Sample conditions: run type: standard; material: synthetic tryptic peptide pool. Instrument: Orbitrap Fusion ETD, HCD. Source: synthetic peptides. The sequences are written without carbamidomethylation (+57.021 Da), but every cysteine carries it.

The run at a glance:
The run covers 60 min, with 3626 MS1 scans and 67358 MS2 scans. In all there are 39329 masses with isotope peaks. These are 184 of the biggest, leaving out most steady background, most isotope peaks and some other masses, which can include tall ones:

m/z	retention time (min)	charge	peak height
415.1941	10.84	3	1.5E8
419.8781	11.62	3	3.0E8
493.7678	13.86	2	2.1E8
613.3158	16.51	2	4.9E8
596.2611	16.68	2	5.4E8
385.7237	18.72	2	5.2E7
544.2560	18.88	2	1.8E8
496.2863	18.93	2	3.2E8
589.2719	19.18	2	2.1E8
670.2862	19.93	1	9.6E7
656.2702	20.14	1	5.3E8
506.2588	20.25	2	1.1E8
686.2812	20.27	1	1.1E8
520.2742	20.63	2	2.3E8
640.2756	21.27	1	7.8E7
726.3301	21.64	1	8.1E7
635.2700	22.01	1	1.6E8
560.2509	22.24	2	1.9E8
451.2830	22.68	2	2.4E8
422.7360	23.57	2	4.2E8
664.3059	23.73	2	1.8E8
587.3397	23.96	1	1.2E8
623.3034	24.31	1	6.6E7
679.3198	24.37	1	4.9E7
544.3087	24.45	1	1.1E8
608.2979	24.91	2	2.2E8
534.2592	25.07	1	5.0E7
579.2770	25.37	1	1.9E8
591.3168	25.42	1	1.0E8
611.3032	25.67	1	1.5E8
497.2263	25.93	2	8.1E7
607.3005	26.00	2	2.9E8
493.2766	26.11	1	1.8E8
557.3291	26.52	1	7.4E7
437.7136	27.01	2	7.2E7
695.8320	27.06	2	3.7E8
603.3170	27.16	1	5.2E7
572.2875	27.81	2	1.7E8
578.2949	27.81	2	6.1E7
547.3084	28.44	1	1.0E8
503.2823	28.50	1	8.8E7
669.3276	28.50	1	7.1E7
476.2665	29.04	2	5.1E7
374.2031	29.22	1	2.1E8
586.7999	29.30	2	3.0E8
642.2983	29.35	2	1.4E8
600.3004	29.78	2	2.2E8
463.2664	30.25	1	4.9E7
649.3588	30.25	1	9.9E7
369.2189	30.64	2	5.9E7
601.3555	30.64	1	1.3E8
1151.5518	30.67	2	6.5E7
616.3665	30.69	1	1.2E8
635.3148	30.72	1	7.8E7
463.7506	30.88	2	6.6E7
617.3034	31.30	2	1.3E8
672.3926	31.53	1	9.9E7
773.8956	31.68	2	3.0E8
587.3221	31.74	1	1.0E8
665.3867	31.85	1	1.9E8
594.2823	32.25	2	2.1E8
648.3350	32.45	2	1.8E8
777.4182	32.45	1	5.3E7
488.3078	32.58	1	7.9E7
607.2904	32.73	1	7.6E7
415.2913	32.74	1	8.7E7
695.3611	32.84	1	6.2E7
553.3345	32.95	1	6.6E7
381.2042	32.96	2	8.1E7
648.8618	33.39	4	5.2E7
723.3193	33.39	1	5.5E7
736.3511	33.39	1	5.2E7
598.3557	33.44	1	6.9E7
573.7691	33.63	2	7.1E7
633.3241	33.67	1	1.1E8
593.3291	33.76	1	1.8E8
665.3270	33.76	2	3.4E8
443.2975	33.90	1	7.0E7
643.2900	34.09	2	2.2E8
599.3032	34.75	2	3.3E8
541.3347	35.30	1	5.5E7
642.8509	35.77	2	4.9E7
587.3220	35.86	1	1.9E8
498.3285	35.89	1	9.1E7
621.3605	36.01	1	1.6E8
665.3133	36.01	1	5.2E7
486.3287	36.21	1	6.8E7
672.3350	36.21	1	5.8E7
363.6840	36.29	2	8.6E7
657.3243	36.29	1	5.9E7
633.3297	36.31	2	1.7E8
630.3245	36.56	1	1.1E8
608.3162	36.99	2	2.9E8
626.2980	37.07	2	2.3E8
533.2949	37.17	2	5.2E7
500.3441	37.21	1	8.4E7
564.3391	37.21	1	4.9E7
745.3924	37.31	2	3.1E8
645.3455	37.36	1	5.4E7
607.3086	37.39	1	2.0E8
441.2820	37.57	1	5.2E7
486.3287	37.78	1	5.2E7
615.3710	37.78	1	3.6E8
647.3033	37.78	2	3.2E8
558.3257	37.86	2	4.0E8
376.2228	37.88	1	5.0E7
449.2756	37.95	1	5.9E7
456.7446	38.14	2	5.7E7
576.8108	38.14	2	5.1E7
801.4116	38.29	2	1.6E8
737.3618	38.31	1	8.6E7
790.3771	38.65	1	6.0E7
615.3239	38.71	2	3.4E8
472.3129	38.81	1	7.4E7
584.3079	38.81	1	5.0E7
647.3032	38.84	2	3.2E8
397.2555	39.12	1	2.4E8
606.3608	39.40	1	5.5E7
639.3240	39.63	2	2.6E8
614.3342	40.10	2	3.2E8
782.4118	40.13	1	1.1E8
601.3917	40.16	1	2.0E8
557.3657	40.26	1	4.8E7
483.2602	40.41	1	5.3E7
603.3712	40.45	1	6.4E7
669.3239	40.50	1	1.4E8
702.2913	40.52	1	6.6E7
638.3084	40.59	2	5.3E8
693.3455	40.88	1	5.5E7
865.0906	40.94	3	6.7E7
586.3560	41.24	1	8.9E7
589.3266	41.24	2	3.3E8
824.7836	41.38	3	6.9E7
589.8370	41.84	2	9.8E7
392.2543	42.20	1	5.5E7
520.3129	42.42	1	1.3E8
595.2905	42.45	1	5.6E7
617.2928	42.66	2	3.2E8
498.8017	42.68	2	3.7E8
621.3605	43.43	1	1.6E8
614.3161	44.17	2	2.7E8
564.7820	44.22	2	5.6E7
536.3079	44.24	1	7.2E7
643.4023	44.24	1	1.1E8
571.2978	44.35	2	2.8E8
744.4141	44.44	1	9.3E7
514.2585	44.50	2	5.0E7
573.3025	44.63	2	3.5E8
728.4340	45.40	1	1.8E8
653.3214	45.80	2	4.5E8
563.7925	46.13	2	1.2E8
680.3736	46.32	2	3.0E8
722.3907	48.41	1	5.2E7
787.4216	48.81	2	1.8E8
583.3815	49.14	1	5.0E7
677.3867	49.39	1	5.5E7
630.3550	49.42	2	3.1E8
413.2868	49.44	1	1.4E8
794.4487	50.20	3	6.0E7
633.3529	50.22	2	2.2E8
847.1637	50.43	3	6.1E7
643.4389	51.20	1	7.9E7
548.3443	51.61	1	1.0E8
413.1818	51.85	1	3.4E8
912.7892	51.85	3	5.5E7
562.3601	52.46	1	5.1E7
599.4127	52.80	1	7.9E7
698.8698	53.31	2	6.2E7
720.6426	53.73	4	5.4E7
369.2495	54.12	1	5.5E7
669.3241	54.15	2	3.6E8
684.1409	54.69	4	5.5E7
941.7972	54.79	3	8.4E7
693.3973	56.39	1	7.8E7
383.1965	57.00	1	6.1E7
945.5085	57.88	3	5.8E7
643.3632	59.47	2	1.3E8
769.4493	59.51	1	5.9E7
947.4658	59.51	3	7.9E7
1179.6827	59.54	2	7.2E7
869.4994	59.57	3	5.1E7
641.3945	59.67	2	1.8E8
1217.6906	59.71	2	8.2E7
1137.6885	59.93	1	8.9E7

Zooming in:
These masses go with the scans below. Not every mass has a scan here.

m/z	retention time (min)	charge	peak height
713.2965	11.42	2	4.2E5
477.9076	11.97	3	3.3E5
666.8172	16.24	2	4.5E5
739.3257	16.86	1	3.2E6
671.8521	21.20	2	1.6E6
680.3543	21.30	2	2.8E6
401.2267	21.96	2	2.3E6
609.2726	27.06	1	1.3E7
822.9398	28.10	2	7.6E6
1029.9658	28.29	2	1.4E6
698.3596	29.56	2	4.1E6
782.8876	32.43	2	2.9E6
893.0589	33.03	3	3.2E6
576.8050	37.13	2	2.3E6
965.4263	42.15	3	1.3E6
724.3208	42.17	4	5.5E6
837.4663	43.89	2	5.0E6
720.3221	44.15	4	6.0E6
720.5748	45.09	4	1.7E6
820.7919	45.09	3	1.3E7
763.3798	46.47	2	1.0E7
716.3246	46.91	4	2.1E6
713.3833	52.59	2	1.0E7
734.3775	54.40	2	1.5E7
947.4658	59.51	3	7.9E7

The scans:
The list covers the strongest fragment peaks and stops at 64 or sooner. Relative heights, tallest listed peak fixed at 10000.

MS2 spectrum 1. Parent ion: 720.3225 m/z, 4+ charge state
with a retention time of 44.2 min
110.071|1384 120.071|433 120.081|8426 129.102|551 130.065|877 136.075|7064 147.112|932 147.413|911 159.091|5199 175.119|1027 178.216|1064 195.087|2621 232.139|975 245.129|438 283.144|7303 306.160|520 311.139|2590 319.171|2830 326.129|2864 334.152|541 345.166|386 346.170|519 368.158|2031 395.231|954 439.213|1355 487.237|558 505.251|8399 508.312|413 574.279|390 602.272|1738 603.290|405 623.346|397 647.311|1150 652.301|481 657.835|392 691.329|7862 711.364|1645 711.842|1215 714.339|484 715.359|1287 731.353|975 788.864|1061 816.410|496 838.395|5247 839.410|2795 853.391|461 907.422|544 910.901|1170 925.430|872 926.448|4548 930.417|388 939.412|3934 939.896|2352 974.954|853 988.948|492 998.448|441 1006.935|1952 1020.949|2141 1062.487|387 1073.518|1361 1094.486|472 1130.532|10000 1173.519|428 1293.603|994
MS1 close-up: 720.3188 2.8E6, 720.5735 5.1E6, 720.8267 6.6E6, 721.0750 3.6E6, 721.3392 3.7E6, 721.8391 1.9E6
Matched peaks:
m/z 175.12: y1 +R
m/z 232.14: y2 +G
m/z 319.17: y3 +S
m/z 505.25: y4 +W
m/z 691.33: y5 +W
m/z 346.17: y5²⁺
m/z 838.40: y6 +F
m/z 1173.52: y9 +DGY
m/z 195.09: b2 +GH
m/z 326.13: b3 +M
m/z 439.21: b4 +L
m/z 602.27: b5 +Y
m/z 715.36: b6 +L
m/z 816.41: b7 +T
m/z 657.84: b12²⁺
m/z 731.35: b13²⁺ +M(+15.99)
m/z 788.86: b14²⁺ +D
m/z 853.39: b15²⁺ +E
m/z 910.90: b16²⁺ +D
m/z 939.41: b17²⁺ +G
m/z 1020.95: b18²⁺ +Y
m/z 1094.49: b19²⁺ +F
m/z 487.24: y4-H2O
m/z 930.42: b17-H2O²⁺
m/z 574.28: a5
m/z 245.13: internal ML
m/z 283.14: internal YF-CO
m/z 306.16: internal FW-CO
m/z 311.14: internal YF
m/z 334.15: internal FW
m/z 368.16: internal GYF
m/z 110.07: imm(H)
m/z 120.08: imm(F)
m/z 136.08: imm(Y)
m/z 159.09: imm(W)
m/z 839.41: y6+i
Proposed peptides:
1. GHMLYLTGDRGIM(+15.99)DEDGYFWWSGR	0.99

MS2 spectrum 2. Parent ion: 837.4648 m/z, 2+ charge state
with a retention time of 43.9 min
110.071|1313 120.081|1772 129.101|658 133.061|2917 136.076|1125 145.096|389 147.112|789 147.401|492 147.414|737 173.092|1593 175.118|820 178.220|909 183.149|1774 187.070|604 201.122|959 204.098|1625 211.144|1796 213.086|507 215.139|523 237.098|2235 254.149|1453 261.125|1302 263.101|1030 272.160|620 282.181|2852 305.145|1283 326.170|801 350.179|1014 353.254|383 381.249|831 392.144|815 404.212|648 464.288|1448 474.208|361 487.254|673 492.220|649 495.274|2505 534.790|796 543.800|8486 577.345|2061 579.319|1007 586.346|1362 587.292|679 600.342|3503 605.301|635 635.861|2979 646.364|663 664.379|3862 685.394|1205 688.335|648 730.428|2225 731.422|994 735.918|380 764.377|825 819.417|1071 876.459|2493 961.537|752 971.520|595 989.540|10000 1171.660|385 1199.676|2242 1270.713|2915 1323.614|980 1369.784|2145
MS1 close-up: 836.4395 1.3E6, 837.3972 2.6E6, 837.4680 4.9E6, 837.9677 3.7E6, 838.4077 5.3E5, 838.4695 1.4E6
Matched peaks:
m/z 133.06: y1 +N
m/z 204.10: y2 +A
m/z 305.15: y3 +T
m/z 404.21: y4 +V
m/z 685.39: y7 +PLA
m/z 577.35: b5
m/z 664.38: b6 +S
m/z 876.46: b8 +PD
m/z 989.54: b9 +L
m/z 495.27: b9²⁺
m/z 543.80: b10²⁺ +P
m/z 1199.68: b11 +L
m/z 600.34: b11²⁺
m/z 1270.71: b12 +A
m/z 635.86: b12²⁺
m/z 1369.78: b13 +V
m/z 735.92: b14²⁺ +T
m/z 187.07: y2-NH3
m/z 646.36: b6-H2O
m/z 534.79: b10-H2O²⁺
m/z 961.54: a9
m/z 145.10: internal TA-CO
m/z 173.09: internal TA
m/z 183.15: internal LP-CO
m/z 201.12: internal LS
m/z 211.14: internal LP
m/z 213.09: internal PD
m/z 254.15: internal AVT-H2O
m/z 272.16: internal AVT
m/z 282.18: internal PLA
m/z 326.17: internal PDL
m/z 381.25: internal PLAV
m/z 110.07: imm(H)
Proposed peptides:
1. VLNHLSPDLPLAVTAN	0.99

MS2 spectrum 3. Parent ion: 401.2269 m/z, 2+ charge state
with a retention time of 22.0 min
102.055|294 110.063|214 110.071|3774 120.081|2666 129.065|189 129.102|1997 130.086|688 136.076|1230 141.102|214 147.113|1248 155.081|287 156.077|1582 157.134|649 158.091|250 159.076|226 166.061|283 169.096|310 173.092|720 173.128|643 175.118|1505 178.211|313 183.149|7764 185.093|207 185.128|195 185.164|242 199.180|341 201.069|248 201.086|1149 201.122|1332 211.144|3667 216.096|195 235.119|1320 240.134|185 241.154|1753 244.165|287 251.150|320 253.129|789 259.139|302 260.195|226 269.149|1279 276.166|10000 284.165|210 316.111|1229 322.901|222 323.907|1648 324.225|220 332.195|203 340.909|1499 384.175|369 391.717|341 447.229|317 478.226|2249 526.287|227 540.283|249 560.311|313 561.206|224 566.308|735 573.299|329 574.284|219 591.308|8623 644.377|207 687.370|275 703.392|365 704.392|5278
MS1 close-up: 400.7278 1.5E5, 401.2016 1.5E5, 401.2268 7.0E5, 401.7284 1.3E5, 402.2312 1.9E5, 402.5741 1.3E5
Matched peaks:
m/z 175.12: y1 +R
m/z 276.17: y2 +T
m/z 478.23: y4 +SD
m/z 591.31: y5 +L
m/z 704.39: y6 +L
m/z 211.14: b2 +PL
m/z 324.23: b3 +L
m/z 526.29: b5 +SD
m/z 158.09: y1-NH3
m/z 259.14: y2-NH3
m/z 573.30: y5-H2O
m/z 574.28: y5-NH3
m/z 687.37: y6-NH3
m/z 183.15: a2
m/z 173.13: internal LS-CO
m/z 201.12: internal LS
Proposed peptides:
1. PLLSDTR	0.99

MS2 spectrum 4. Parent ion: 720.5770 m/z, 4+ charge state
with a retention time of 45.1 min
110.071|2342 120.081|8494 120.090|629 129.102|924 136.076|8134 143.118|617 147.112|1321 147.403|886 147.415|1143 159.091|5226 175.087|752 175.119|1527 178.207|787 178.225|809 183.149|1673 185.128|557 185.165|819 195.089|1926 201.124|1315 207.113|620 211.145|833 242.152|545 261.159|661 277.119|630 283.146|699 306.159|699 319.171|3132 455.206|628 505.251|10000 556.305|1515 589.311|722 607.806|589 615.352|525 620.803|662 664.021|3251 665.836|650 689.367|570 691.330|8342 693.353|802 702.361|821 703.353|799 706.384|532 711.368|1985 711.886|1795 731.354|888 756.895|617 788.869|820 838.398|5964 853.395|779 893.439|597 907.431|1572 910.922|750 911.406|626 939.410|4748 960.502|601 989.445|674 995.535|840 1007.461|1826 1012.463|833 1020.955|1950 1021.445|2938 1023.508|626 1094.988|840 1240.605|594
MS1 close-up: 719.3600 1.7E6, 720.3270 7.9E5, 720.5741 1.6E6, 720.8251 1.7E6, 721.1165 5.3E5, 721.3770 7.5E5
Matched peaks:
m/z 175.12: y1 +R
m/z 319.17: y3 +SG
m/z 505.25: y4 +W
m/z 691.33: y5 +W
m/z 838.40: y6 +F
m/z 195.09: b2 +GH
m/z 455.21: b4 +M(+15.99)L
m/z 731.35: b6 +YL
m/z 665.84: b12²⁺
m/z 788.87: b14²⁺ +MD
m/z 853.40: b15²⁺ +E
m/z 939.41: b17²⁺ +DG
m/z 1020.96: b18²⁺ +Y
m/z 703.35: a6
m/z 110.07: imm(H)
m/z 120.08: imm(F)
m/z 136.08: imm(Y)
m/z 159.09: imm(W)
m/z 1021.45: b18²⁺+i
Proposed peptides:
1. GHM(+15.99)LYLTGDRGIMDEDGYFWWSGR via the M+1 peak	0.98

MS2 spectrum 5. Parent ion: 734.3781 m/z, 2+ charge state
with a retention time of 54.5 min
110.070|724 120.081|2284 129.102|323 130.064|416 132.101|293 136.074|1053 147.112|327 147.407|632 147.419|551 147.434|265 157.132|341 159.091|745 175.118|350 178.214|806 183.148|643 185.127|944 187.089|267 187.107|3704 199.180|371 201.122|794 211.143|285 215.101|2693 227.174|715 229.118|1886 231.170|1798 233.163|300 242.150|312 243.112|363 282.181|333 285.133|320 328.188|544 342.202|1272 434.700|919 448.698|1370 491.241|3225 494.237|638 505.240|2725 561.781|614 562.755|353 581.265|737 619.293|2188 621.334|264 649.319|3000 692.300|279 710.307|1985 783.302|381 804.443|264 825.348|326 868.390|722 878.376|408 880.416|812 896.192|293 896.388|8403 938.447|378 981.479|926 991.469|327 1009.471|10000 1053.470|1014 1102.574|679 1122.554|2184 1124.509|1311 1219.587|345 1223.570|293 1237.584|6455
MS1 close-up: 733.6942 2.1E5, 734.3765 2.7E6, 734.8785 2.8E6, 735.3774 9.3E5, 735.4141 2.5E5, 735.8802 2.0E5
Matched peaks:
m/z 132.10: y1 +L
m/z 231.17: y2 +V
m/z 185.13: b2 +IA
m/z 242.15: b3 +G
m/z 494.24: b5 +DH
m/z 581.27: b6 +S
m/z 710.31: b7 +E
m/z 896.39: b8 +W
m/z 448.70: b8²⁺
m/z 1009.47: b9 +L
m/z 505.24: b9²⁺
m/z 1122.55: b10 +I
m/z 561.78: b10²⁺
m/z 1237.58: b11 +D
m/z 619.29: b11²⁺
m/z 328.19: y3-H2O
m/z 692.30: b7-H2O
m/z 878.38: b8-H2O
m/z 991.47: b9-H2O
m/z 157.13: a2
m/z 868.39: a8
m/z 981.48: a9
m/z 187.11: internal DV-CO
m/z 199.18: internal LI-CO
m/z 201.12: internal ID-CO
m/z 215.10: internal DV
m/z 227.17: internal LI
m/z 229.12: internal ID
m/z 342.20: internal LID
m/z 110.07: imm(H)
m/z 159.09: imm(W)
Proposed peptides:
1. IAGDHSEWLIDVL	0.99

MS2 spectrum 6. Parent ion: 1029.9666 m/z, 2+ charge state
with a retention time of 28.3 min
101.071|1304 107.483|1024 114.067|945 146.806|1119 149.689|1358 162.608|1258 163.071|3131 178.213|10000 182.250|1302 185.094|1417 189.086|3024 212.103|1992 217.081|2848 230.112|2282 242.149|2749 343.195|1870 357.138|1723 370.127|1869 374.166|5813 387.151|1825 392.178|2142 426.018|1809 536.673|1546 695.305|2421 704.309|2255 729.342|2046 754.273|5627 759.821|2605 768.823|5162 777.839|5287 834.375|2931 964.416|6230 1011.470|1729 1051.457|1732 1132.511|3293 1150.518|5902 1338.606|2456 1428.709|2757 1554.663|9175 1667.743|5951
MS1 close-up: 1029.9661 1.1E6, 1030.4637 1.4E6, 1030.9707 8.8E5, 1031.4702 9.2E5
Matched peaks:
m/z 163.07: y2 +SG
m/z 392.18: y4 +QT
m/z 754.27: b7
m/z 964.42: b9 +PI
m/z 1051.46: b10 +S
m/z 1150.52: b11 +V
m/z 1338.61: b13 +ST
m/z 1554.66: b15 +SE
m/z 777.84: b15²⁺
m/z 1667.74: b16 +I
m/z 834.38: b16²⁺
m/z 374.17: y4-H2O
m/z 704.31: y7-NH3
m/z 370.13: b4-H2O
m/z 1132.51: b11-H2O
m/z 768.82: b15-H2O²⁺
m/z 189.09: internal ST
m/z 212.10: internal QT-H2O
m/z 217.08: internal DT
m/z 230.11: internal QT
m/z 242.15: internal IQ
m/z 343.20: internal IQT
m/z 101.07: imm(Q)
Proposed peptides:
1. NDTGNDHPISVSTSEIQTSG	0.90

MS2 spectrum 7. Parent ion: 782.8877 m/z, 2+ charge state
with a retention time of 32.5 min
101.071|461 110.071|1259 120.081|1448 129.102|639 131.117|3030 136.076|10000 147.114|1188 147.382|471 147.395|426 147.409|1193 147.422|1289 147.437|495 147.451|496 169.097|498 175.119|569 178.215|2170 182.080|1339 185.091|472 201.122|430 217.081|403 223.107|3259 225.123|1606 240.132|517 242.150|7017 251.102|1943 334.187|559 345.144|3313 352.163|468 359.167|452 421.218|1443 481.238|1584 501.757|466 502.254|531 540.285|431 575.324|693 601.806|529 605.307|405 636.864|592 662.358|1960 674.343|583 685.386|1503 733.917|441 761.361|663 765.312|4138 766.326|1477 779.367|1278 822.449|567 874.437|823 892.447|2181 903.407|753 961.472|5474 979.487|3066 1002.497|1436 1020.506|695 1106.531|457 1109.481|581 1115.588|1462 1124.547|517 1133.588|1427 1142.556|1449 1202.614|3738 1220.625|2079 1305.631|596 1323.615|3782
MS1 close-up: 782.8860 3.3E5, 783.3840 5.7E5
Matched peaks:
m/z 182.08: y1 +Y
m/z 345.14: y2 +Y
m/z 903.41: y8
m/z 1323.62: y12
m/z 242.15: b2 +LQ
m/z 575.32: b5 +PVH
m/z 662.36: b6 +S
m/z 1020.51: b10
m/z 1133.59: b11 +L
m/z 1220.63: b12 +S
m/z 1109.48: y10-H2O
m/z 225.12: b2-NH3
m/z 1002.50: b10-H2O
m/z 501.76: b10-H2O²⁺
m/z 1115.59: b11-H2O
m/z 1202.61: b12-H2O
m/z 601.81: b12-H2O²⁺
m/z 185.09: internal SP
m/z 201.12: internal SL
m/z 223.11: internal SY-CO
m/z 251.10: internal SY
m/z 334.19: internal PVH
m/z 421.22: internal PVHS
m/z 605.31: internal PVHSPS
m/z 101.07: imm(Q)
m/z 110.07: imm(H)
m/z 136.08: imm(Y)
m/z 502.25: b10-H2O²⁺+i
Proposed peptides:
1. LQPVHSPSSSLSYY	0.99

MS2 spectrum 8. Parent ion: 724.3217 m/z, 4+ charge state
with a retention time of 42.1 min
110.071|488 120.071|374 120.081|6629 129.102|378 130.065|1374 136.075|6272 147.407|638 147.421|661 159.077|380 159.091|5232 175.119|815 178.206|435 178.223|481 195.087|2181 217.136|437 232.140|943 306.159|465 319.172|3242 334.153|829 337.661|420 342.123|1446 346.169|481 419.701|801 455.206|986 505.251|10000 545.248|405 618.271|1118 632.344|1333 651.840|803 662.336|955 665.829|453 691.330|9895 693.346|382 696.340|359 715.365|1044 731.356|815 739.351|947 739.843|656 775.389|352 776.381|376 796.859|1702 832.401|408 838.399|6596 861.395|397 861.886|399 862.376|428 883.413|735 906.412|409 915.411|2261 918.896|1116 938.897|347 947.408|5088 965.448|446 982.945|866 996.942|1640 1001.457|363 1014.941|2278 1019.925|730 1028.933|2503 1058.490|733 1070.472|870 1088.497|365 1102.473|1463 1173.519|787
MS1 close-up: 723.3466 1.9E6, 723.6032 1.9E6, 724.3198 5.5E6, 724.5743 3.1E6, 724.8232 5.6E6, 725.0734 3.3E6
Compared with scan 1, the neutral mass is about 16.00 Da heavier. Shared peaks include that scan's y1, y2, y3, y4, y5, y5²⁺, y6 and y9. Shifted by that mass: that scan's b3 to 342.12, b4 to 455.21, b5 to 618.27, b6 to 731.36, b7 to 832.40.
Matched peaks:
m/z 175.12: y1 +R
m/z 232.14: y2 +G
m/z 319.17: y3 +S
m/z 505.25: y4 +W
m/z 691.33: y5 +W
m/z 346.17: y5²⁺
m/z 838.40: y6 +F
m/z 419.70: y6²⁺
m/z 1001.46: y7 +Y
m/z 1058.49: y8 +G
m/z 1173.52: y9 +D
m/z 195.09: b2 +GH
m/z 342.12: b3 +M(+15.99)
m/z 455.21: b4 +L
m/z 618.27: b5 +Y
m/z 731.36: b6 +L
m/z 832.40: b7 +T
m/z 665.83: b12²⁺
m/z 739.35: b13²⁺ +M(+15.99)
m/z 796.86: b14²⁺ +D
m/z 918.90: b16²⁺ +ED
m/z 947.41: b17²⁺ +G
m/z 1028.93: b18²⁺ +Y
m/z 1102.47: b19²⁺ +F
m/z 938.90: b17-NH3²⁺
m/z 1019.93: b18-H2O²⁺
m/z 159.08: internal TG
m/z 306.16: internal FW-CO
m/z 334.15: internal FW
m/z 110.07: imm(H)
m/z 120.08: imm(F)
m/z 136.08: imm(Y)
m/z 159.09: imm(W)
m/z 739.84: b13²⁺+i
Proposed peptides:
1. GHM(+15.99)LYLTGDRGIM(+15.99)DEDGYFWWSGR	0.99

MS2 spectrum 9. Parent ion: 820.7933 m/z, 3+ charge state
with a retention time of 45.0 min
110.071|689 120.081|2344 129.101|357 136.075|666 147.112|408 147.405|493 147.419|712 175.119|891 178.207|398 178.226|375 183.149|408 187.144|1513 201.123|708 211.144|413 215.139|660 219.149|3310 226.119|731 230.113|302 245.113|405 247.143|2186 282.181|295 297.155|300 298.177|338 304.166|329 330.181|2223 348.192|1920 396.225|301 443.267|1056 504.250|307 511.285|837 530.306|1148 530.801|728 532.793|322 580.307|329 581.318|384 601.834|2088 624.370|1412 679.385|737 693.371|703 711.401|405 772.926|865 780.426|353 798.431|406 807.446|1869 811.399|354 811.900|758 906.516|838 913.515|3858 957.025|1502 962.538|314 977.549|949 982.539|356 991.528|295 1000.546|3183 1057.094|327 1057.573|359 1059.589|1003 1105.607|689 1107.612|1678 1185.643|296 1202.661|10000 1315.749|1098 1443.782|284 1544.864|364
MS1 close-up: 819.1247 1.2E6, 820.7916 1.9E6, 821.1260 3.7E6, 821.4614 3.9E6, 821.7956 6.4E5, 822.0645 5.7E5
Matched peaks:
m/z 175.12: y1 +R
m/z 679.39: y6
m/z 807.45: y8 +GA
m/z 906.52: y9 +V
m/z 977.55: y10 +A
m/z 1105.61: y11 +Q
m/z 1202.66: y12 +P
m/z 601.83: y12²⁺
m/z 1315.75: y13 +I
m/z 1544.86: y15 +TQ
m/z 772.93: y15²⁺
m/z 913.52: y18²⁺ +PLA
m/z 957.03: y19²⁺ +S
m/z 1000.55: y20²⁺ +S
m/z 1057.09: y21²⁺ +I
m/z 1107.61: y22²⁺ +T
m/z 247.14: b2 +FV
m/z 348.19: b3 +T
m/z 1185.64: y12-NH3
m/z 330.18: b3-H2O
m/z 443.27: b4-H2O
m/z 219.15: a2
m/z 183.15: internal PL-CO
m/z 187.14: internal TI-CO
m/z 201.12: internal VT
m/z 211.14: internal PL
m/z 215.14: internal TI
m/z 226.12: internal PQ
m/z 230.11: internal TQ
m/z 282.18: internal PLA
m/z 297.16: internal PQA
m/z 298.18: internal SPL
m/z 396.23: internal PQAV
m/z 511.29: internal PLATQ
m/z 624.37: internal PLATQI
m/z 120.08: imm(F)
m/z 136.08: imm(Y)
Proposed peptides:
1. FVTISSPLATQIPQAVGAAYAAKR	0.99

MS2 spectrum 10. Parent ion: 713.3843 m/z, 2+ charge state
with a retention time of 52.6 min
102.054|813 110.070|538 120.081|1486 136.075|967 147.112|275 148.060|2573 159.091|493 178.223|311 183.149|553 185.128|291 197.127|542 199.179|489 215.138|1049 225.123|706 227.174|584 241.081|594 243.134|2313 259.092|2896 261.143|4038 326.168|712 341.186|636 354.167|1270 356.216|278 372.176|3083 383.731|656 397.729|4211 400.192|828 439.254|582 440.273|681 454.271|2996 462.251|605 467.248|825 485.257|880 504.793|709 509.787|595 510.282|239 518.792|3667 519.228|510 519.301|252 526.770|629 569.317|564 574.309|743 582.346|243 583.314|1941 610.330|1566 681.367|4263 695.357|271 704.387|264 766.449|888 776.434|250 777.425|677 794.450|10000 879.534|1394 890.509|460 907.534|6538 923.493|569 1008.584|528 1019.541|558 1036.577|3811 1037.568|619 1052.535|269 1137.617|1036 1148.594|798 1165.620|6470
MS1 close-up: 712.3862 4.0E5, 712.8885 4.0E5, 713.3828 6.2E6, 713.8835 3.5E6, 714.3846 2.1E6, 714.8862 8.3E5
Matched peaks:
m/z 148.06: y1 +E
m/z 261.14: y2 +L
m/z 519.23: y4 +EE
m/z 400.19: b3 +QRD
m/z 610.33: b5 +PL
m/z 681.37: b6 +A
m/z 341.19: b6²⁺
m/z 794.45: b7 +L
m/z 397.73: b7²⁺
m/z 907.53: b8 +I
m/z 454.27: b8²⁺
m/z 1036.58: b9 +E
m/z 518.79: b9²⁺
m/z 1165.62: b10 +E
m/z 583.31: b10²⁺
m/z 243.13: y2-H2O
m/z 372.18: y3-H2O
m/z 776.43: b7-H2O
m/z 777.43: b7-NH3
m/z 890.51: b8-NH3
m/z 1019.54: b9-NH3
m/z 509.79: b9-H2O²⁺
m/z 510.28: b9-NH3²⁺
m/z 1148.59: b10-NH3
m/z 574.31: b10-H2O²⁺
m/z 766.45: a7
m/z 879.53: a8
m/z 1008.58: a9
m/z 1137.62: a10
m/z 185.13: internal LA
m/z 199.18: internal LI-CO
m/z 227.17: internal LI
m/z 241.08: internal EE-H2O
m/z 259.09: internal EE
m/z 326.17: internal DPL
m/z 356.22: internal LIE
m/z 485.26: internal LIEE
m/z 102.05: imm(E)
m/z 519.30: b9²⁺+i
m/z 1037.57: b9+i
Proposed peptides:
1. QRDPLALIEELE	0.99

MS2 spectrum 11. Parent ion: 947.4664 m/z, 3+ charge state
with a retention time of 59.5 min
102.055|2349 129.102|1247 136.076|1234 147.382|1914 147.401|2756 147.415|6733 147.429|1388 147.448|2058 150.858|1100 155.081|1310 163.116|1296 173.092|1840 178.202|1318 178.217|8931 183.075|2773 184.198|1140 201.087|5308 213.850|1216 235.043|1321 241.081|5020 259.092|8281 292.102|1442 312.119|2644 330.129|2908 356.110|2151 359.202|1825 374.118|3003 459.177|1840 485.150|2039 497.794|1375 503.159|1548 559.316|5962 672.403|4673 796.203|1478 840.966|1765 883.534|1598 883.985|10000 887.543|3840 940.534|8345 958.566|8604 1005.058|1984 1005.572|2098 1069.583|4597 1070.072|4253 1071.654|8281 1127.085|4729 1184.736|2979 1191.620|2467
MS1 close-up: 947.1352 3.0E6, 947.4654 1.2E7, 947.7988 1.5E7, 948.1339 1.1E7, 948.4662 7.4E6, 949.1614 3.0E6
Matched peaks:
m/z 359.20: y3 +SPR
m/z 559.32: y5 +SL
m/z 672.40: y6 +L
m/z 887.54: y8 +SK
m/z 958.57: y9 +A
m/z 1071.65: y10 +L
m/z 1184.74: y11 +L
m/z 883.99: y16²⁺
m/z 940.53: y17²⁺ +L
m/z 1005.06: y18²⁺ +E
m/z 1069.58: y19²⁺ +E
m/z 1127.09: y20²⁺ +D
m/z 1191.62: y21²⁺ +E
m/z 201.09: b2 +EA
m/z 330.13: b3 +E
m/z 459.18: b4 +E
m/z 183.08: b2-H2O
m/z 312.12: b3-H2O
m/z 102.06: a1
m/z 173.09: a2
m/z 241.08: internal EE-H2O
m/z 259.09: internal EE
m/z 356.11: internal EED-H2O
m/z 374.12: internal EED
m/z 503.16: internal EEED
m/z 136.08: imm(Y)
m/z 1005.57: y18²⁺+i
m/z 1070.07: y19²⁺+i
Proposed peptides:
1. EAEEEDEELSNFAYLLASKLSLSPR	0.99

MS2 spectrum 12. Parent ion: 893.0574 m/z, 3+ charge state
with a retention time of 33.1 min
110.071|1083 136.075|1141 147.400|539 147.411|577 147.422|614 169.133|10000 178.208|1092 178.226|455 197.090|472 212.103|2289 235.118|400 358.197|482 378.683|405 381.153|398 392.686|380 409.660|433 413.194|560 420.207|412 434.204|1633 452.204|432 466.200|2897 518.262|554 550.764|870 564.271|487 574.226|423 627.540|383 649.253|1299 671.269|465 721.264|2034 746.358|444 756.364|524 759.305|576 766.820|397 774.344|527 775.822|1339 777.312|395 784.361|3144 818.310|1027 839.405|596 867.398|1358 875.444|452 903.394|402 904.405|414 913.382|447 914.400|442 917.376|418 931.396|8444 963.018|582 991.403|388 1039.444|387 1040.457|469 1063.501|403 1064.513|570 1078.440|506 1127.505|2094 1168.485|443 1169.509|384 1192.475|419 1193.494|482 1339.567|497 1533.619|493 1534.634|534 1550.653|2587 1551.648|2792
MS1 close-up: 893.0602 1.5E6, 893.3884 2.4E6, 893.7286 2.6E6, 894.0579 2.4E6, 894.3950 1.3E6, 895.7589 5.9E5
Matched peaks:
m/z 649.25: y5
m/z 777.31: y6 +Q
m/z 991.40: y8 +VD
m/z 1078.44: y9 +S
m/z 1192.48: y10 +N
m/z 1339.57: y11 +F
m/z 1550.65: y13 +PN
m/z 775.82: y13²⁺
m/z 564.27: b5
m/z 784.36: b7 +GY
m/z 392.69: b7²⁺
m/z 931.40: b8 +M(+15.99)
m/z 466.20: b8²⁺
m/z 1127.51: b10 +PV
m/z 759.31: y6-H2O
m/z 1533.62: y13-NH3
m/z 766.82: y13-H2O²⁺
m/z 867.40: b8-CH4SO
m/z 913.38: b8-H2O
m/z 1063.50: b10-CH4SO
m/z 756.36: a7
m/z 903.39: a8
m/z 212.10: internal PN
m/z 235.12: internal PH
m/z 381.15: internal DQH
m/z 671.27: internal PHSEGY
m/z 110.07: imm(H)
m/z 136.08: imm(Y)
m/z 904.41: a8+i
m/z 914.40: b8-H2O+i
m/z 1193.49: y10+i
m/z 1534.63: y13-NH3+i
m/z 1551.65: y13+i
Proposed peptides:
1. LPHSEGYM(+15.99)PVPNFNSVDQHENSY	0.90

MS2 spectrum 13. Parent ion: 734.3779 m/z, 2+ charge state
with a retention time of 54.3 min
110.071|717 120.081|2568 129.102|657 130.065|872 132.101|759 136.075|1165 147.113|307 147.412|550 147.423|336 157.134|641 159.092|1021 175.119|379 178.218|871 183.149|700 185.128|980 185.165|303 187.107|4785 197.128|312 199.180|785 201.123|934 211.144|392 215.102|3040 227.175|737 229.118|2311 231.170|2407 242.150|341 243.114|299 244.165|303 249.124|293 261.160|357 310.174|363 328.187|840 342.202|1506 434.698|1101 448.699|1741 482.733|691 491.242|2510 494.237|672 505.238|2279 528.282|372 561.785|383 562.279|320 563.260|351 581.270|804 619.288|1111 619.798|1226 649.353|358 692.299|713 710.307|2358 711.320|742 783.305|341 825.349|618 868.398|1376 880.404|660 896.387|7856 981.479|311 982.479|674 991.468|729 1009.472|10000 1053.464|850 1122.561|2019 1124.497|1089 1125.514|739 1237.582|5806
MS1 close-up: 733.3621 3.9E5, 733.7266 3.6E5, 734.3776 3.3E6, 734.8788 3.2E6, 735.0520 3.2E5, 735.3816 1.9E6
Same precursor as scan 5 and at about the same time. Shared peaks include scan 5's b9, b9²⁺, b10, b10²⁺, b11, b11²⁺, y1 and y2.
Matched peaks:
m/z 132.10: y1 +L
m/z 231.17: y2 +V
m/z 185.13: b2 +IA
m/z 242.15: b3 +G
m/z 494.24: b5 +DH
m/z 581.27: b6 +S
m/z 710.31: b7 +E
m/z 896.39: b8 +W
m/z 448.70: b8²⁺
m/z 1009.47: b9 +L
m/z 505.24: b9²⁺
m/z 1122.56: b10 +I
m/z 561.79: b10²⁺
m/z 1237.58: b11 +D
m/z 619.29: b11²⁺
m/z 328.19: y3-H2O
m/z 563.26: b6-H2O
m/z 692.30: b7-H2O
m/z 991.47: b9-H2O
m/z 157.13: a2
m/z 868.40: a8
m/z 981.48: a9
m/z 187.11: internal DV-CO
m/z 199.18: internal LI-CO
m/z 201.12: internal ID-CO
m/z 215.10: internal DV
m/z 227.18: internal LI
m/z 229.12: internal ID
m/z 342.20: internal LID
m/z 528.28: internal WLID
m/z 110.07: imm(H)
m/z 159.09: imm(W)
m/z 562.28: b10²⁺+i
m/z 619.80: b11²⁺+i
m/z 711.32: b7+i
Proposed peptides:
1. IAGDHSEWLIDVL	0.99

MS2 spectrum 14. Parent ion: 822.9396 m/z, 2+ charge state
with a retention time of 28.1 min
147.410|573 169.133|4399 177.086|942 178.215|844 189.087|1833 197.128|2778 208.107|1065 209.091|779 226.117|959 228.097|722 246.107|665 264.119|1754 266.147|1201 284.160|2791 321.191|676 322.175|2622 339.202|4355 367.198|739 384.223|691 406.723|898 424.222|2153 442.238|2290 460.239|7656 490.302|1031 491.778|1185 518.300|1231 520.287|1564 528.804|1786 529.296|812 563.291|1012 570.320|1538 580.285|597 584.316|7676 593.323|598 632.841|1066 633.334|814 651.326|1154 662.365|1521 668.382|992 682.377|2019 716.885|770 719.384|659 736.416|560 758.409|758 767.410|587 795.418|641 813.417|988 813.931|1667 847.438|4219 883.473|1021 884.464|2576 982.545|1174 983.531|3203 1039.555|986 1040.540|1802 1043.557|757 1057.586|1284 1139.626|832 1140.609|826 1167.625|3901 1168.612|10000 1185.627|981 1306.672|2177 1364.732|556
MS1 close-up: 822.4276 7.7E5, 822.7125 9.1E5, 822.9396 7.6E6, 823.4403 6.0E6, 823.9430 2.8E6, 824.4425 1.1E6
Matched peaks:
m/z 177.09: y2 +TG
m/z 264.12: y3 +S
m/z 460.24: y5 +PV
m/z 1306.67: y14
m/z 226.12: b2 +QP
m/z 339.20: b3 +I
m/z 1057.59: b11
m/z 529.30: b11²⁺
m/z 1185.63: b12 +Q
m/z 593.32: b12²⁺
m/z 246.11: y3-H2O
m/z 442.24: y5-H2O
m/z 208.11: b2-H2O
m/z 209.09: b2-NH3
m/z 321.19: b3-H2O
m/z 322.18: b3-NH3
m/z 518.30: b5-NH3
m/z 813.42: b8-NH3
m/z 406.72: b8-H2O²⁺
m/z 883.47: b9-H2O
m/z 884.46: b9-NH3
m/z 982.55: b10-H2O
m/z 983.53: b10-NH3
m/z 491.78: b10-H2O²⁺
m/z 1040.54: b11-NH3
m/z 520.29: b11-H2O²⁺
m/z 1167.63: b12-H2O
m/z 1168.61: b12-NH3
m/z 584.32: b12-H2O²⁺
m/z 632.84: b13-H2O²⁺
m/z 633.33: b13-NH3²⁺
m/z 1364.73: b14-NH3
m/z 682.38: b14-H2O²⁺
m/z 813.93: parent-H2O²⁺
m/z 169.13: internal PV-CO
m/z 189.09: internal ST
m/z 197.13: internal PV
m/z 266.15: internal PVS-H2O
m/z 284.16: internal PVS
m/z 563.29: internal PVASHA
Proposed peptides:
1. QPIPVASHAVGQPVSTG	0.90

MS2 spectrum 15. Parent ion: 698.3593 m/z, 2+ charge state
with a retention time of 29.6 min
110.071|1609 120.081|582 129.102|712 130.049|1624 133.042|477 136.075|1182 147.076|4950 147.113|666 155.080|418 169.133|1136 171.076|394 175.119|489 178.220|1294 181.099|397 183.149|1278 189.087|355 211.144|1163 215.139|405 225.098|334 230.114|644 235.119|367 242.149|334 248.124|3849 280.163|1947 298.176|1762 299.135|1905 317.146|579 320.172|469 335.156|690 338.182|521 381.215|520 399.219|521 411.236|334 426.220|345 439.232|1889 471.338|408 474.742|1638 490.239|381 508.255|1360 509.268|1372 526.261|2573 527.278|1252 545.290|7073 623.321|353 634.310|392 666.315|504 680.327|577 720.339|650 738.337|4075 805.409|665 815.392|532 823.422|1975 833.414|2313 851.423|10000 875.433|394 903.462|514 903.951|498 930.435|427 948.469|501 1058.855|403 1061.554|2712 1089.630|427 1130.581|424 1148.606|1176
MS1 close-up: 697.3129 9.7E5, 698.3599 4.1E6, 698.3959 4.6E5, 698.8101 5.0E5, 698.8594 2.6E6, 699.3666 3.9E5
Matched peaks:
m/z 147.08: y1 +Q
m/z 248.12: y2 +T
m/z 335.16: y3 +S
m/z 545.29: y5 +PL
m/z 338.18: b3 +ISH
m/z 439.23: b4 +T
m/z 526.26: b5 +S
m/z 623.32: b6 +P
m/z 738.34: b7 +D
m/z 851.42: b8 +I
m/z 426.22: b8²⁺
m/z 948.47: b9 +P
m/z 474.74: b9²⁺
m/z 1061.55: b10 +L
m/z 1148.61: b11 +S
m/z 130.05: y1-NH3
m/z 230.11: y2-H2O
m/z 317.15: y3-H2O
m/z 527.28: y5-H2O
m/z 320.17: b3-H2O
m/z 508.26: b5-H2O
m/z 720.34: b7-H2O
m/z 833.41: b8-H2O
m/z 1130.58: b11-H2O
m/z 411.24: a4
m/z 823.42: a8
m/z 171.08: internal TS-H2O
m/z 183.15: internal IP-CO
m/z 189.09: internal TS
m/z 211.14: internal IP
m/z 225.10: internal SH
m/z 280.16: internal PLS-H2O
m/z 298.18: internal PLS
m/z 399.22: internal PLST
m/z 110.07: imm(H)
Proposed peptides:
1. ISHTSPDIPLSTQ	0.99

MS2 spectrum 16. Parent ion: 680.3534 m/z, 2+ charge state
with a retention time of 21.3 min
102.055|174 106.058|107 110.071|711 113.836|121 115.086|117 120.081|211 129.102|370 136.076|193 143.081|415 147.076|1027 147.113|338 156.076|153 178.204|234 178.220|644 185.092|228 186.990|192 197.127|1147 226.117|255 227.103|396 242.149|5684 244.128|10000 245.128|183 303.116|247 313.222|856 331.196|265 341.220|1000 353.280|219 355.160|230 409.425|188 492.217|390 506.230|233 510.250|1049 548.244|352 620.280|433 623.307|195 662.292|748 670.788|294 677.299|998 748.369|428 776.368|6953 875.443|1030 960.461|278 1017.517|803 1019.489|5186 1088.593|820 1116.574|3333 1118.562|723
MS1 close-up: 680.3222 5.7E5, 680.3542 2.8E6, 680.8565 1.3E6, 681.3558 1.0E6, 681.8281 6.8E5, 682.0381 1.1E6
Matched peaks:
m/z 147.08: y1 +Q
m/z 244.13: y2 +P
m/z 1019.49: y9
m/z 510.25: y9²⁺
m/z 1118.56: y10 +V
m/z 143.08: b2 +AA
m/z 242.15: b3 +V
m/z 341.22: b4 +V
m/z 1017.52: b10
m/z 1116.57: b11 +V
m/z 226.12: y2-H2O
m/z 227.10: y2-NH3
m/z 776.37: y7-H2O
m/z 115.09: a2
m/z 313.22: a4
m/z 1088.59: a11
m/z 197.13: internal VP
m/z 355.16: internal PQE
m/z 492.22: internal PQEH
m/z 620.28: internal PQEHQ
m/z 677.30: internal PQEHQG
m/z 102.06: imm(E)
m/z 110.07: imm(H)
m/z 245.13: y2+i
Proposed peptides:
1. AAVVPQEHQGVPQ	0.99

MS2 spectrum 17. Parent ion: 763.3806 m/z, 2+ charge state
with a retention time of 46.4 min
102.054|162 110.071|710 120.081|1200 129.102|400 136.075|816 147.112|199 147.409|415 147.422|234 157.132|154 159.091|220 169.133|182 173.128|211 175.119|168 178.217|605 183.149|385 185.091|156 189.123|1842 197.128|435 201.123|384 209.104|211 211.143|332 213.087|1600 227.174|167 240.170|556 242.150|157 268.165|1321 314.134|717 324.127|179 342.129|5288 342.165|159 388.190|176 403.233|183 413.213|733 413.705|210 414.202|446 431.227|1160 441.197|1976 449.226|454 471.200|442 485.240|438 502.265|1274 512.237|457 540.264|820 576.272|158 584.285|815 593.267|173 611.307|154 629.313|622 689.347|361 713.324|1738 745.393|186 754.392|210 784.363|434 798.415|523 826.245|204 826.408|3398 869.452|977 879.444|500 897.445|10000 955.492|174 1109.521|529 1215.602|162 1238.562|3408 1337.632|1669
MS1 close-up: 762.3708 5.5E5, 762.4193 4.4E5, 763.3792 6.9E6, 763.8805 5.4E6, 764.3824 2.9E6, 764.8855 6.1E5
Matched peaks:
m/z 189.12: y2 +VA
m/z 629.31: y6
m/z 209.10: b2 +HA
m/z 324.13: b3 +D
m/z 471.20: b4 +F
m/z 584.29: b5 +L
m/z 713.32: b6 +E
m/z 826.41: b7 +L
m/z 413.71: b7²⁺
m/z 897.45: b8 +A
m/z 449.23: b8²⁺
m/z 1109.52: b10 +PD
m/z 1238.56: b11 +E
m/z 1337.63: b12 +V
m/z 611.31: y6-H2O
m/z 879.44: b8-H2O
m/z 798.42: a7
m/z 869.45: a8
m/z 185.09: internal PD-CO
m/z 213.09: internal PD
m/z 342.13: internal PDE
m/z 441.20: internal PDEV
m/z 540.26: internal PDEVV
m/z 102.05: imm(E)
m/z 110.07: imm(H)
m/z 120.08: imm(F)
Proposed peptides:
1. HADFLELAPDEVVA	0.99

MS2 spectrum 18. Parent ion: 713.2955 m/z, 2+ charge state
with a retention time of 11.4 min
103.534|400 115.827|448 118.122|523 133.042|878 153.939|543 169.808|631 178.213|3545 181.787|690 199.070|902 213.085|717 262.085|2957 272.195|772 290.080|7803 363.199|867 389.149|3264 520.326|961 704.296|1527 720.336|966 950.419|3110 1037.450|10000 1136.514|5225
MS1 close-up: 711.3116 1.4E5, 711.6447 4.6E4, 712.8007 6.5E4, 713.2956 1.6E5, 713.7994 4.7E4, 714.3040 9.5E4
Matched peaks:
m/z 363.20: y3 +STR
m/z 950.42: y8
m/z 1037.45: y9 +S
m/z 1136.51: y10 +V
m/z 290.08: b2 +CE
m/z 389.15: b3 +V
m/z 133.04: a1
m/z 262.09: a2
m/z 704.30: parent-H2O²⁺
Proposed peptides:
1. CEVSTENDQSTR	0.90

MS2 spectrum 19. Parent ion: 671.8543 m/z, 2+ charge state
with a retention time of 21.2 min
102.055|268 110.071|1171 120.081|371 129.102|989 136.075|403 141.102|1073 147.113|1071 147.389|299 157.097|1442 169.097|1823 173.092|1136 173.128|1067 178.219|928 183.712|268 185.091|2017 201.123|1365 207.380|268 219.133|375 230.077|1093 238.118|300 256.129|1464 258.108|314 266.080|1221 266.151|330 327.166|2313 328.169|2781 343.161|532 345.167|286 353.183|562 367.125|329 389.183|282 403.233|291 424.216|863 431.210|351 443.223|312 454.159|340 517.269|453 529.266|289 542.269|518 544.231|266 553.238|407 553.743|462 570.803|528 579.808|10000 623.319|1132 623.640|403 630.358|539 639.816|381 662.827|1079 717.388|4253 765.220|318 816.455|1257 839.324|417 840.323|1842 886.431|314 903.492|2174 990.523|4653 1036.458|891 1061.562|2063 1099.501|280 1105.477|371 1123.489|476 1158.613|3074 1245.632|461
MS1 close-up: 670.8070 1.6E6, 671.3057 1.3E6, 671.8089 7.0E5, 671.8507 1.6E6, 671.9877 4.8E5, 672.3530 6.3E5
Matched peaks:
m/z 147.11: y1 +K
m/z 403.23: y4 +QGA
m/z 517.27: y5 +N
m/z 630.36: y6 +L
m/z 717.39: y7 +S
m/z 816.46: y8 +V
m/z 903.49: y9 +S
m/z 990.52: y10 +S
m/z 1061.56: y11 +A
m/z 1158.61: y12 +P
m/z 579.81: y12²⁺
m/z 1245.63: y13 +S
m/z 623.32: y13²⁺
m/z 185.09: b2 +PS
m/z 353.18: b4 +PA
m/z 129.10: y1-H2O
m/z 201.12: y2-NH3
m/z 570.80: y12-H2O²⁺
m/z 157.10: a2
m/z 141.10: internal PA-CO
m/z 169.10: internal PA
m/z 238.12: internal SPA-H2O
m/z 256.13: internal SPA
m/z 343.16: internal SPAS
m/z 443.22: internal SLNQ
m/z 529.27: internal PASSVS
Proposed peptides:
1. PSPASSVSLNQGAK	0.99

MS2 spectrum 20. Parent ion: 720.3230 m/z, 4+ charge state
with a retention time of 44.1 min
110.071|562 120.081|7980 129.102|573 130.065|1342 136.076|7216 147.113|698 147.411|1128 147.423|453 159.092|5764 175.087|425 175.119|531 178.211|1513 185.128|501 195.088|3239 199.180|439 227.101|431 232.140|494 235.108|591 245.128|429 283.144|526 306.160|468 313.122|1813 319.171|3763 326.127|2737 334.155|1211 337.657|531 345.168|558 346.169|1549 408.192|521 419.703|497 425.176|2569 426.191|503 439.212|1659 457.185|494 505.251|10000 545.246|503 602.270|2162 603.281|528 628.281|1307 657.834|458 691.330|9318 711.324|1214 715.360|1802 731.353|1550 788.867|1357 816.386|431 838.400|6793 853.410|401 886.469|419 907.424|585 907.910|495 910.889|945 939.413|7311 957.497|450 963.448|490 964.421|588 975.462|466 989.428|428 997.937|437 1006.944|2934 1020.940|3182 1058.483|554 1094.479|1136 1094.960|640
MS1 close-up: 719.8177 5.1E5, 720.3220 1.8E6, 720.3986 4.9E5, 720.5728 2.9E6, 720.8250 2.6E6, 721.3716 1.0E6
The same precursor as scan 1 and at about the same time. The peaks in common include scan 1's b19²⁺, y1, y2, y3, y4, y5, y5²⁺ and y6.
Matched peaks:
m/z 175.12: y1 +R
m/z 232.14: y2 +G
m/z 319.17: y3 +S
m/z 505.25: y4 +W
m/z 691.33: y5 +W
m/z 346.17: y5²⁺
m/z 838.40: y6 +F
m/z 419.70: y6²⁺
m/z 1058.48: y8 +GY
m/z 195.09: b2 +GH
m/z 326.13: b3 +M
m/z 439.21: b4 +L
m/z 602.27: b5 +Y
m/z 715.36: b6 +L
m/z 657.83: b12²⁺
m/z 731.35: b13²⁺ +M(+15.99)
m/z 788.87: b14²⁺ +D
m/z 939.41: b17²⁺ +EDG
m/z 1020.94: b18²⁺ +Y
m/z 1094.48: b19²⁺ +F
m/z 337.66: y5-NH3²⁺
m/z 245.13: internal ML
m/z 306.16: internal FW-CO
m/z 334.16: internal FW
m/z 408.19: internal MLY
m/z 545.25: internal HMLY
m/z 110.07: imm(H)
m/z 120.08: imm(F)
m/z 136.08: imm(Y)
m/z 159.09: imm(W)
m/z 603.28: b5+i
Proposed peptides:
1. GHMLYLTGDRGIM(+15.99)DEDGYFWWSGR	0.99

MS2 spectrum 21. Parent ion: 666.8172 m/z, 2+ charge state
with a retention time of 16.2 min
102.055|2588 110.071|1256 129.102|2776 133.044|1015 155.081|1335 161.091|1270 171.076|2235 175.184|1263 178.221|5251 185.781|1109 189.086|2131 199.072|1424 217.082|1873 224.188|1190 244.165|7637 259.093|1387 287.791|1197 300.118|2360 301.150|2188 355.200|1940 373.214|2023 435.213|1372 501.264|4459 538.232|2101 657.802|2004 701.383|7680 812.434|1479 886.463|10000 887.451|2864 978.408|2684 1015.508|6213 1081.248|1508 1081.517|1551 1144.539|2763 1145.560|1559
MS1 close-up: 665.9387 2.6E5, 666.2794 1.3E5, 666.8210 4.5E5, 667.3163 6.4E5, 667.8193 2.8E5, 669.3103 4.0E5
Matched peaks:
m/z 244.17: y2 +PK
m/z 373.21: y3 +E
m/z 501.26: y4 +Q
m/z 701.38: y6 +SI
m/z 886.46: y8 +GQ
m/z 1015.51: y9 +E
m/z 1144.54: y10 +E
m/z 189.09: b2 +TS
m/z 129.10: y1-H2O
m/z 355.20: y3-H2O
m/z 435.21: y8-NH3²⁺
m/z 171.08: b2-H2O
m/z 300.12: b3-H2O
m/z 161.09: a2
m/z 657.80: parent-H2O²⁺
m/z 199.07: internal SE-H2O
m/z 217.08: internal SE
m/z 259.09: internal EE
m/z 102.06: imm(E)
m/z 887.45: y8+i
m/z 1145.56: y10+i
Proposed peptides:
1. TSEEGQSIQEPK	0.99

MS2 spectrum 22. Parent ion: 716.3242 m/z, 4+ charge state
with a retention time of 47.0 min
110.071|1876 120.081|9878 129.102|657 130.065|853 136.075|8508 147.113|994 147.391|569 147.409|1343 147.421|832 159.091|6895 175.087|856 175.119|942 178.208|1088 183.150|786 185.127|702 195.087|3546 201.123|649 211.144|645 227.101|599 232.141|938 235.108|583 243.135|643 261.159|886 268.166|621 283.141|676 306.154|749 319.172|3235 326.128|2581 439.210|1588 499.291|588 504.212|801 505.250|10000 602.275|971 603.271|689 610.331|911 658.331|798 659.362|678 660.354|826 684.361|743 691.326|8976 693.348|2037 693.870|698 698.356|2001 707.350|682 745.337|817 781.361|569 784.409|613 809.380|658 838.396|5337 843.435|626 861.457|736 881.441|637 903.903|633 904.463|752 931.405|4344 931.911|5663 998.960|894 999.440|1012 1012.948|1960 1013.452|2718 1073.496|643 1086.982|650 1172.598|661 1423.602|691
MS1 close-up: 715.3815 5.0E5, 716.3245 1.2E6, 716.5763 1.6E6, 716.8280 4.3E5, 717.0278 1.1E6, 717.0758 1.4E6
Compared with scan 1, the neutral mass is about 15.99 Da lighter. Recurring here: that scan's b4, b5, y1, y2, y3, y4, y5 and y6. Moved by the same mass, divided by the ion's charge: scan 1's b17²⁺ to 931.41, b18²⁺ to 1012.95.
Matched peaks:
m/z 175.12: y1 +R
m/z 232.14: y2 +G
m/z 319.17: y3 +S
m/z 505.25: y4 +W
m/z 691.33: y5 +W
m/z 838.40: y6 +F
m/z 195.09: b2 +GH
m/z 326.13: b3 +M
m/z 439.21: b4 +L
m/z 602.28: b5 +Y
m/z 931.41: b17²⁺
m/z 1012.95: b18²⁺ +Y
m/z 110.07: imm(H)
m/z 120.08: imm(F)
m/z 136.08: imm(Y)
m/z 159.09: imm(W)
m/z 603.27: b5+i
m/z 931.91: b17²⁺+i
m/z 1013.45: b18²⁺+i
Proposed peptides:
1. GHMLYLTGDRGIMDEDGYFWWSGR	0.90

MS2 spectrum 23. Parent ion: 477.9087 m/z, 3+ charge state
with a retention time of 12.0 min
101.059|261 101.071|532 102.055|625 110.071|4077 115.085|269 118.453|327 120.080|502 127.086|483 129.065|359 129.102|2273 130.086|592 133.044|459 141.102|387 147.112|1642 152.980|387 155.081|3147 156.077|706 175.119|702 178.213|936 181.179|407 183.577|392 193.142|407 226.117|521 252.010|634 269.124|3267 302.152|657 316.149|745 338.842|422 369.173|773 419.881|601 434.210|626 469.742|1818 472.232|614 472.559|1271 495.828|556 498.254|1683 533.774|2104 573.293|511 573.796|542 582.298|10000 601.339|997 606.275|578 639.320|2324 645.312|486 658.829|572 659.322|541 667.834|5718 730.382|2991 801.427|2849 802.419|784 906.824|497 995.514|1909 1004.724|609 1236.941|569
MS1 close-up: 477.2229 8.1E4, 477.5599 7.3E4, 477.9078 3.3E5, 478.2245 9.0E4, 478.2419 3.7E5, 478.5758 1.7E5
Matched peaks:
m/z 175.12: y1 +R
m/z 601.34: y5
m/z 730.38: y6 +E
m/z 801.43: y7 +A
m/z 469.74: y8²⁺ +H
m/z 995.51: y9 +G
m/z 498.25: y9²⁺
m/z 533.77: y10²⁺ +A
m/z 582.30: y11²⁺ +P
m/z 639.32: y12²⁺ +N
m/z 667.83: y13²⁺ +G
m/z 155.08: b2 +PG
m/z 269.12: b3 +N
m/z 316.15: b7²⁺
m/z 573.29: y11-H2O²⁺
m/z 658.83: y13-H2O²⁺
m/z 659.32: y13-NH3²⁺
m/z 127.09: a2
m/z 472.23: parent-NH3³⁺
m/z 129.07: internal AG
m/z 226.12: internal PAG
m/z 434.21: internal PAGHA
m/z 101.07: imm(Q)
m/z 102.06: imm(E)
m/z 110.07: imm(H)
m/z 573.80: y11-H2O²⁺+i
m/z 802.42: y7+i
Proposed peptides:
1. PGNPAGHAEQVQAR	0.99

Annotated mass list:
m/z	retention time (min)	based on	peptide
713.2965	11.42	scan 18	CEVSTENDQSTR
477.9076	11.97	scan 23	PGNPAGHAEQVQAR
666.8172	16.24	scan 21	TSEEGQSIQEPK
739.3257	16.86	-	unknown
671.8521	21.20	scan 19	PSPASSVSLNQGAK
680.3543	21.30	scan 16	AAVVPQEHQGVPQ
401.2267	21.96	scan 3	PLLSDTR
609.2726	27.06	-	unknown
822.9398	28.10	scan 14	QPIPVASHAVGQPVSTG
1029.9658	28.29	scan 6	NDTGNDHPISVSTSEIQTSG
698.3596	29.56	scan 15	ISHTSPDIPLSTQ
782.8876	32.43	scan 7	LQPVHSPSSSLSYY
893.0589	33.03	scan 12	LPHSEGYM(+15.99)PVPNFNSVDQHENSY
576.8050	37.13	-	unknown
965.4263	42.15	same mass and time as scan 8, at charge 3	GHM(+15.99)LYLTGDRGIM(+15.99)DEDGYFWWSGR
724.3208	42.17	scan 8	GHM(+15.99)LYLTGDRGIM(+15.99)DEDGYFWWSGR
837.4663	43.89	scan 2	VLNHLSPDLPLAVTAN
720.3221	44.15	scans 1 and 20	GHMLYLTGDRGIM(+15.99)DEDGYFWWSGR
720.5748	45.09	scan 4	GHM(+15.99)LYLTGDRGIMDEDGYFWWSGR via the M+1 peak
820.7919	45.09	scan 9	FVTISSPLATQIPQAVGAAYAAKR
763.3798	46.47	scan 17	HADFLELAPDEVVA
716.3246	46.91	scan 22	GHMLYLTGDRGIMDEDGYFWWSGR
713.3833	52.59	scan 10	QRDPLALIEELE
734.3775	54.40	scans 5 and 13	IAGDHSEWLIDVL
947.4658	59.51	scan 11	EAEEEDEELSNFAYLLASKLSLSPR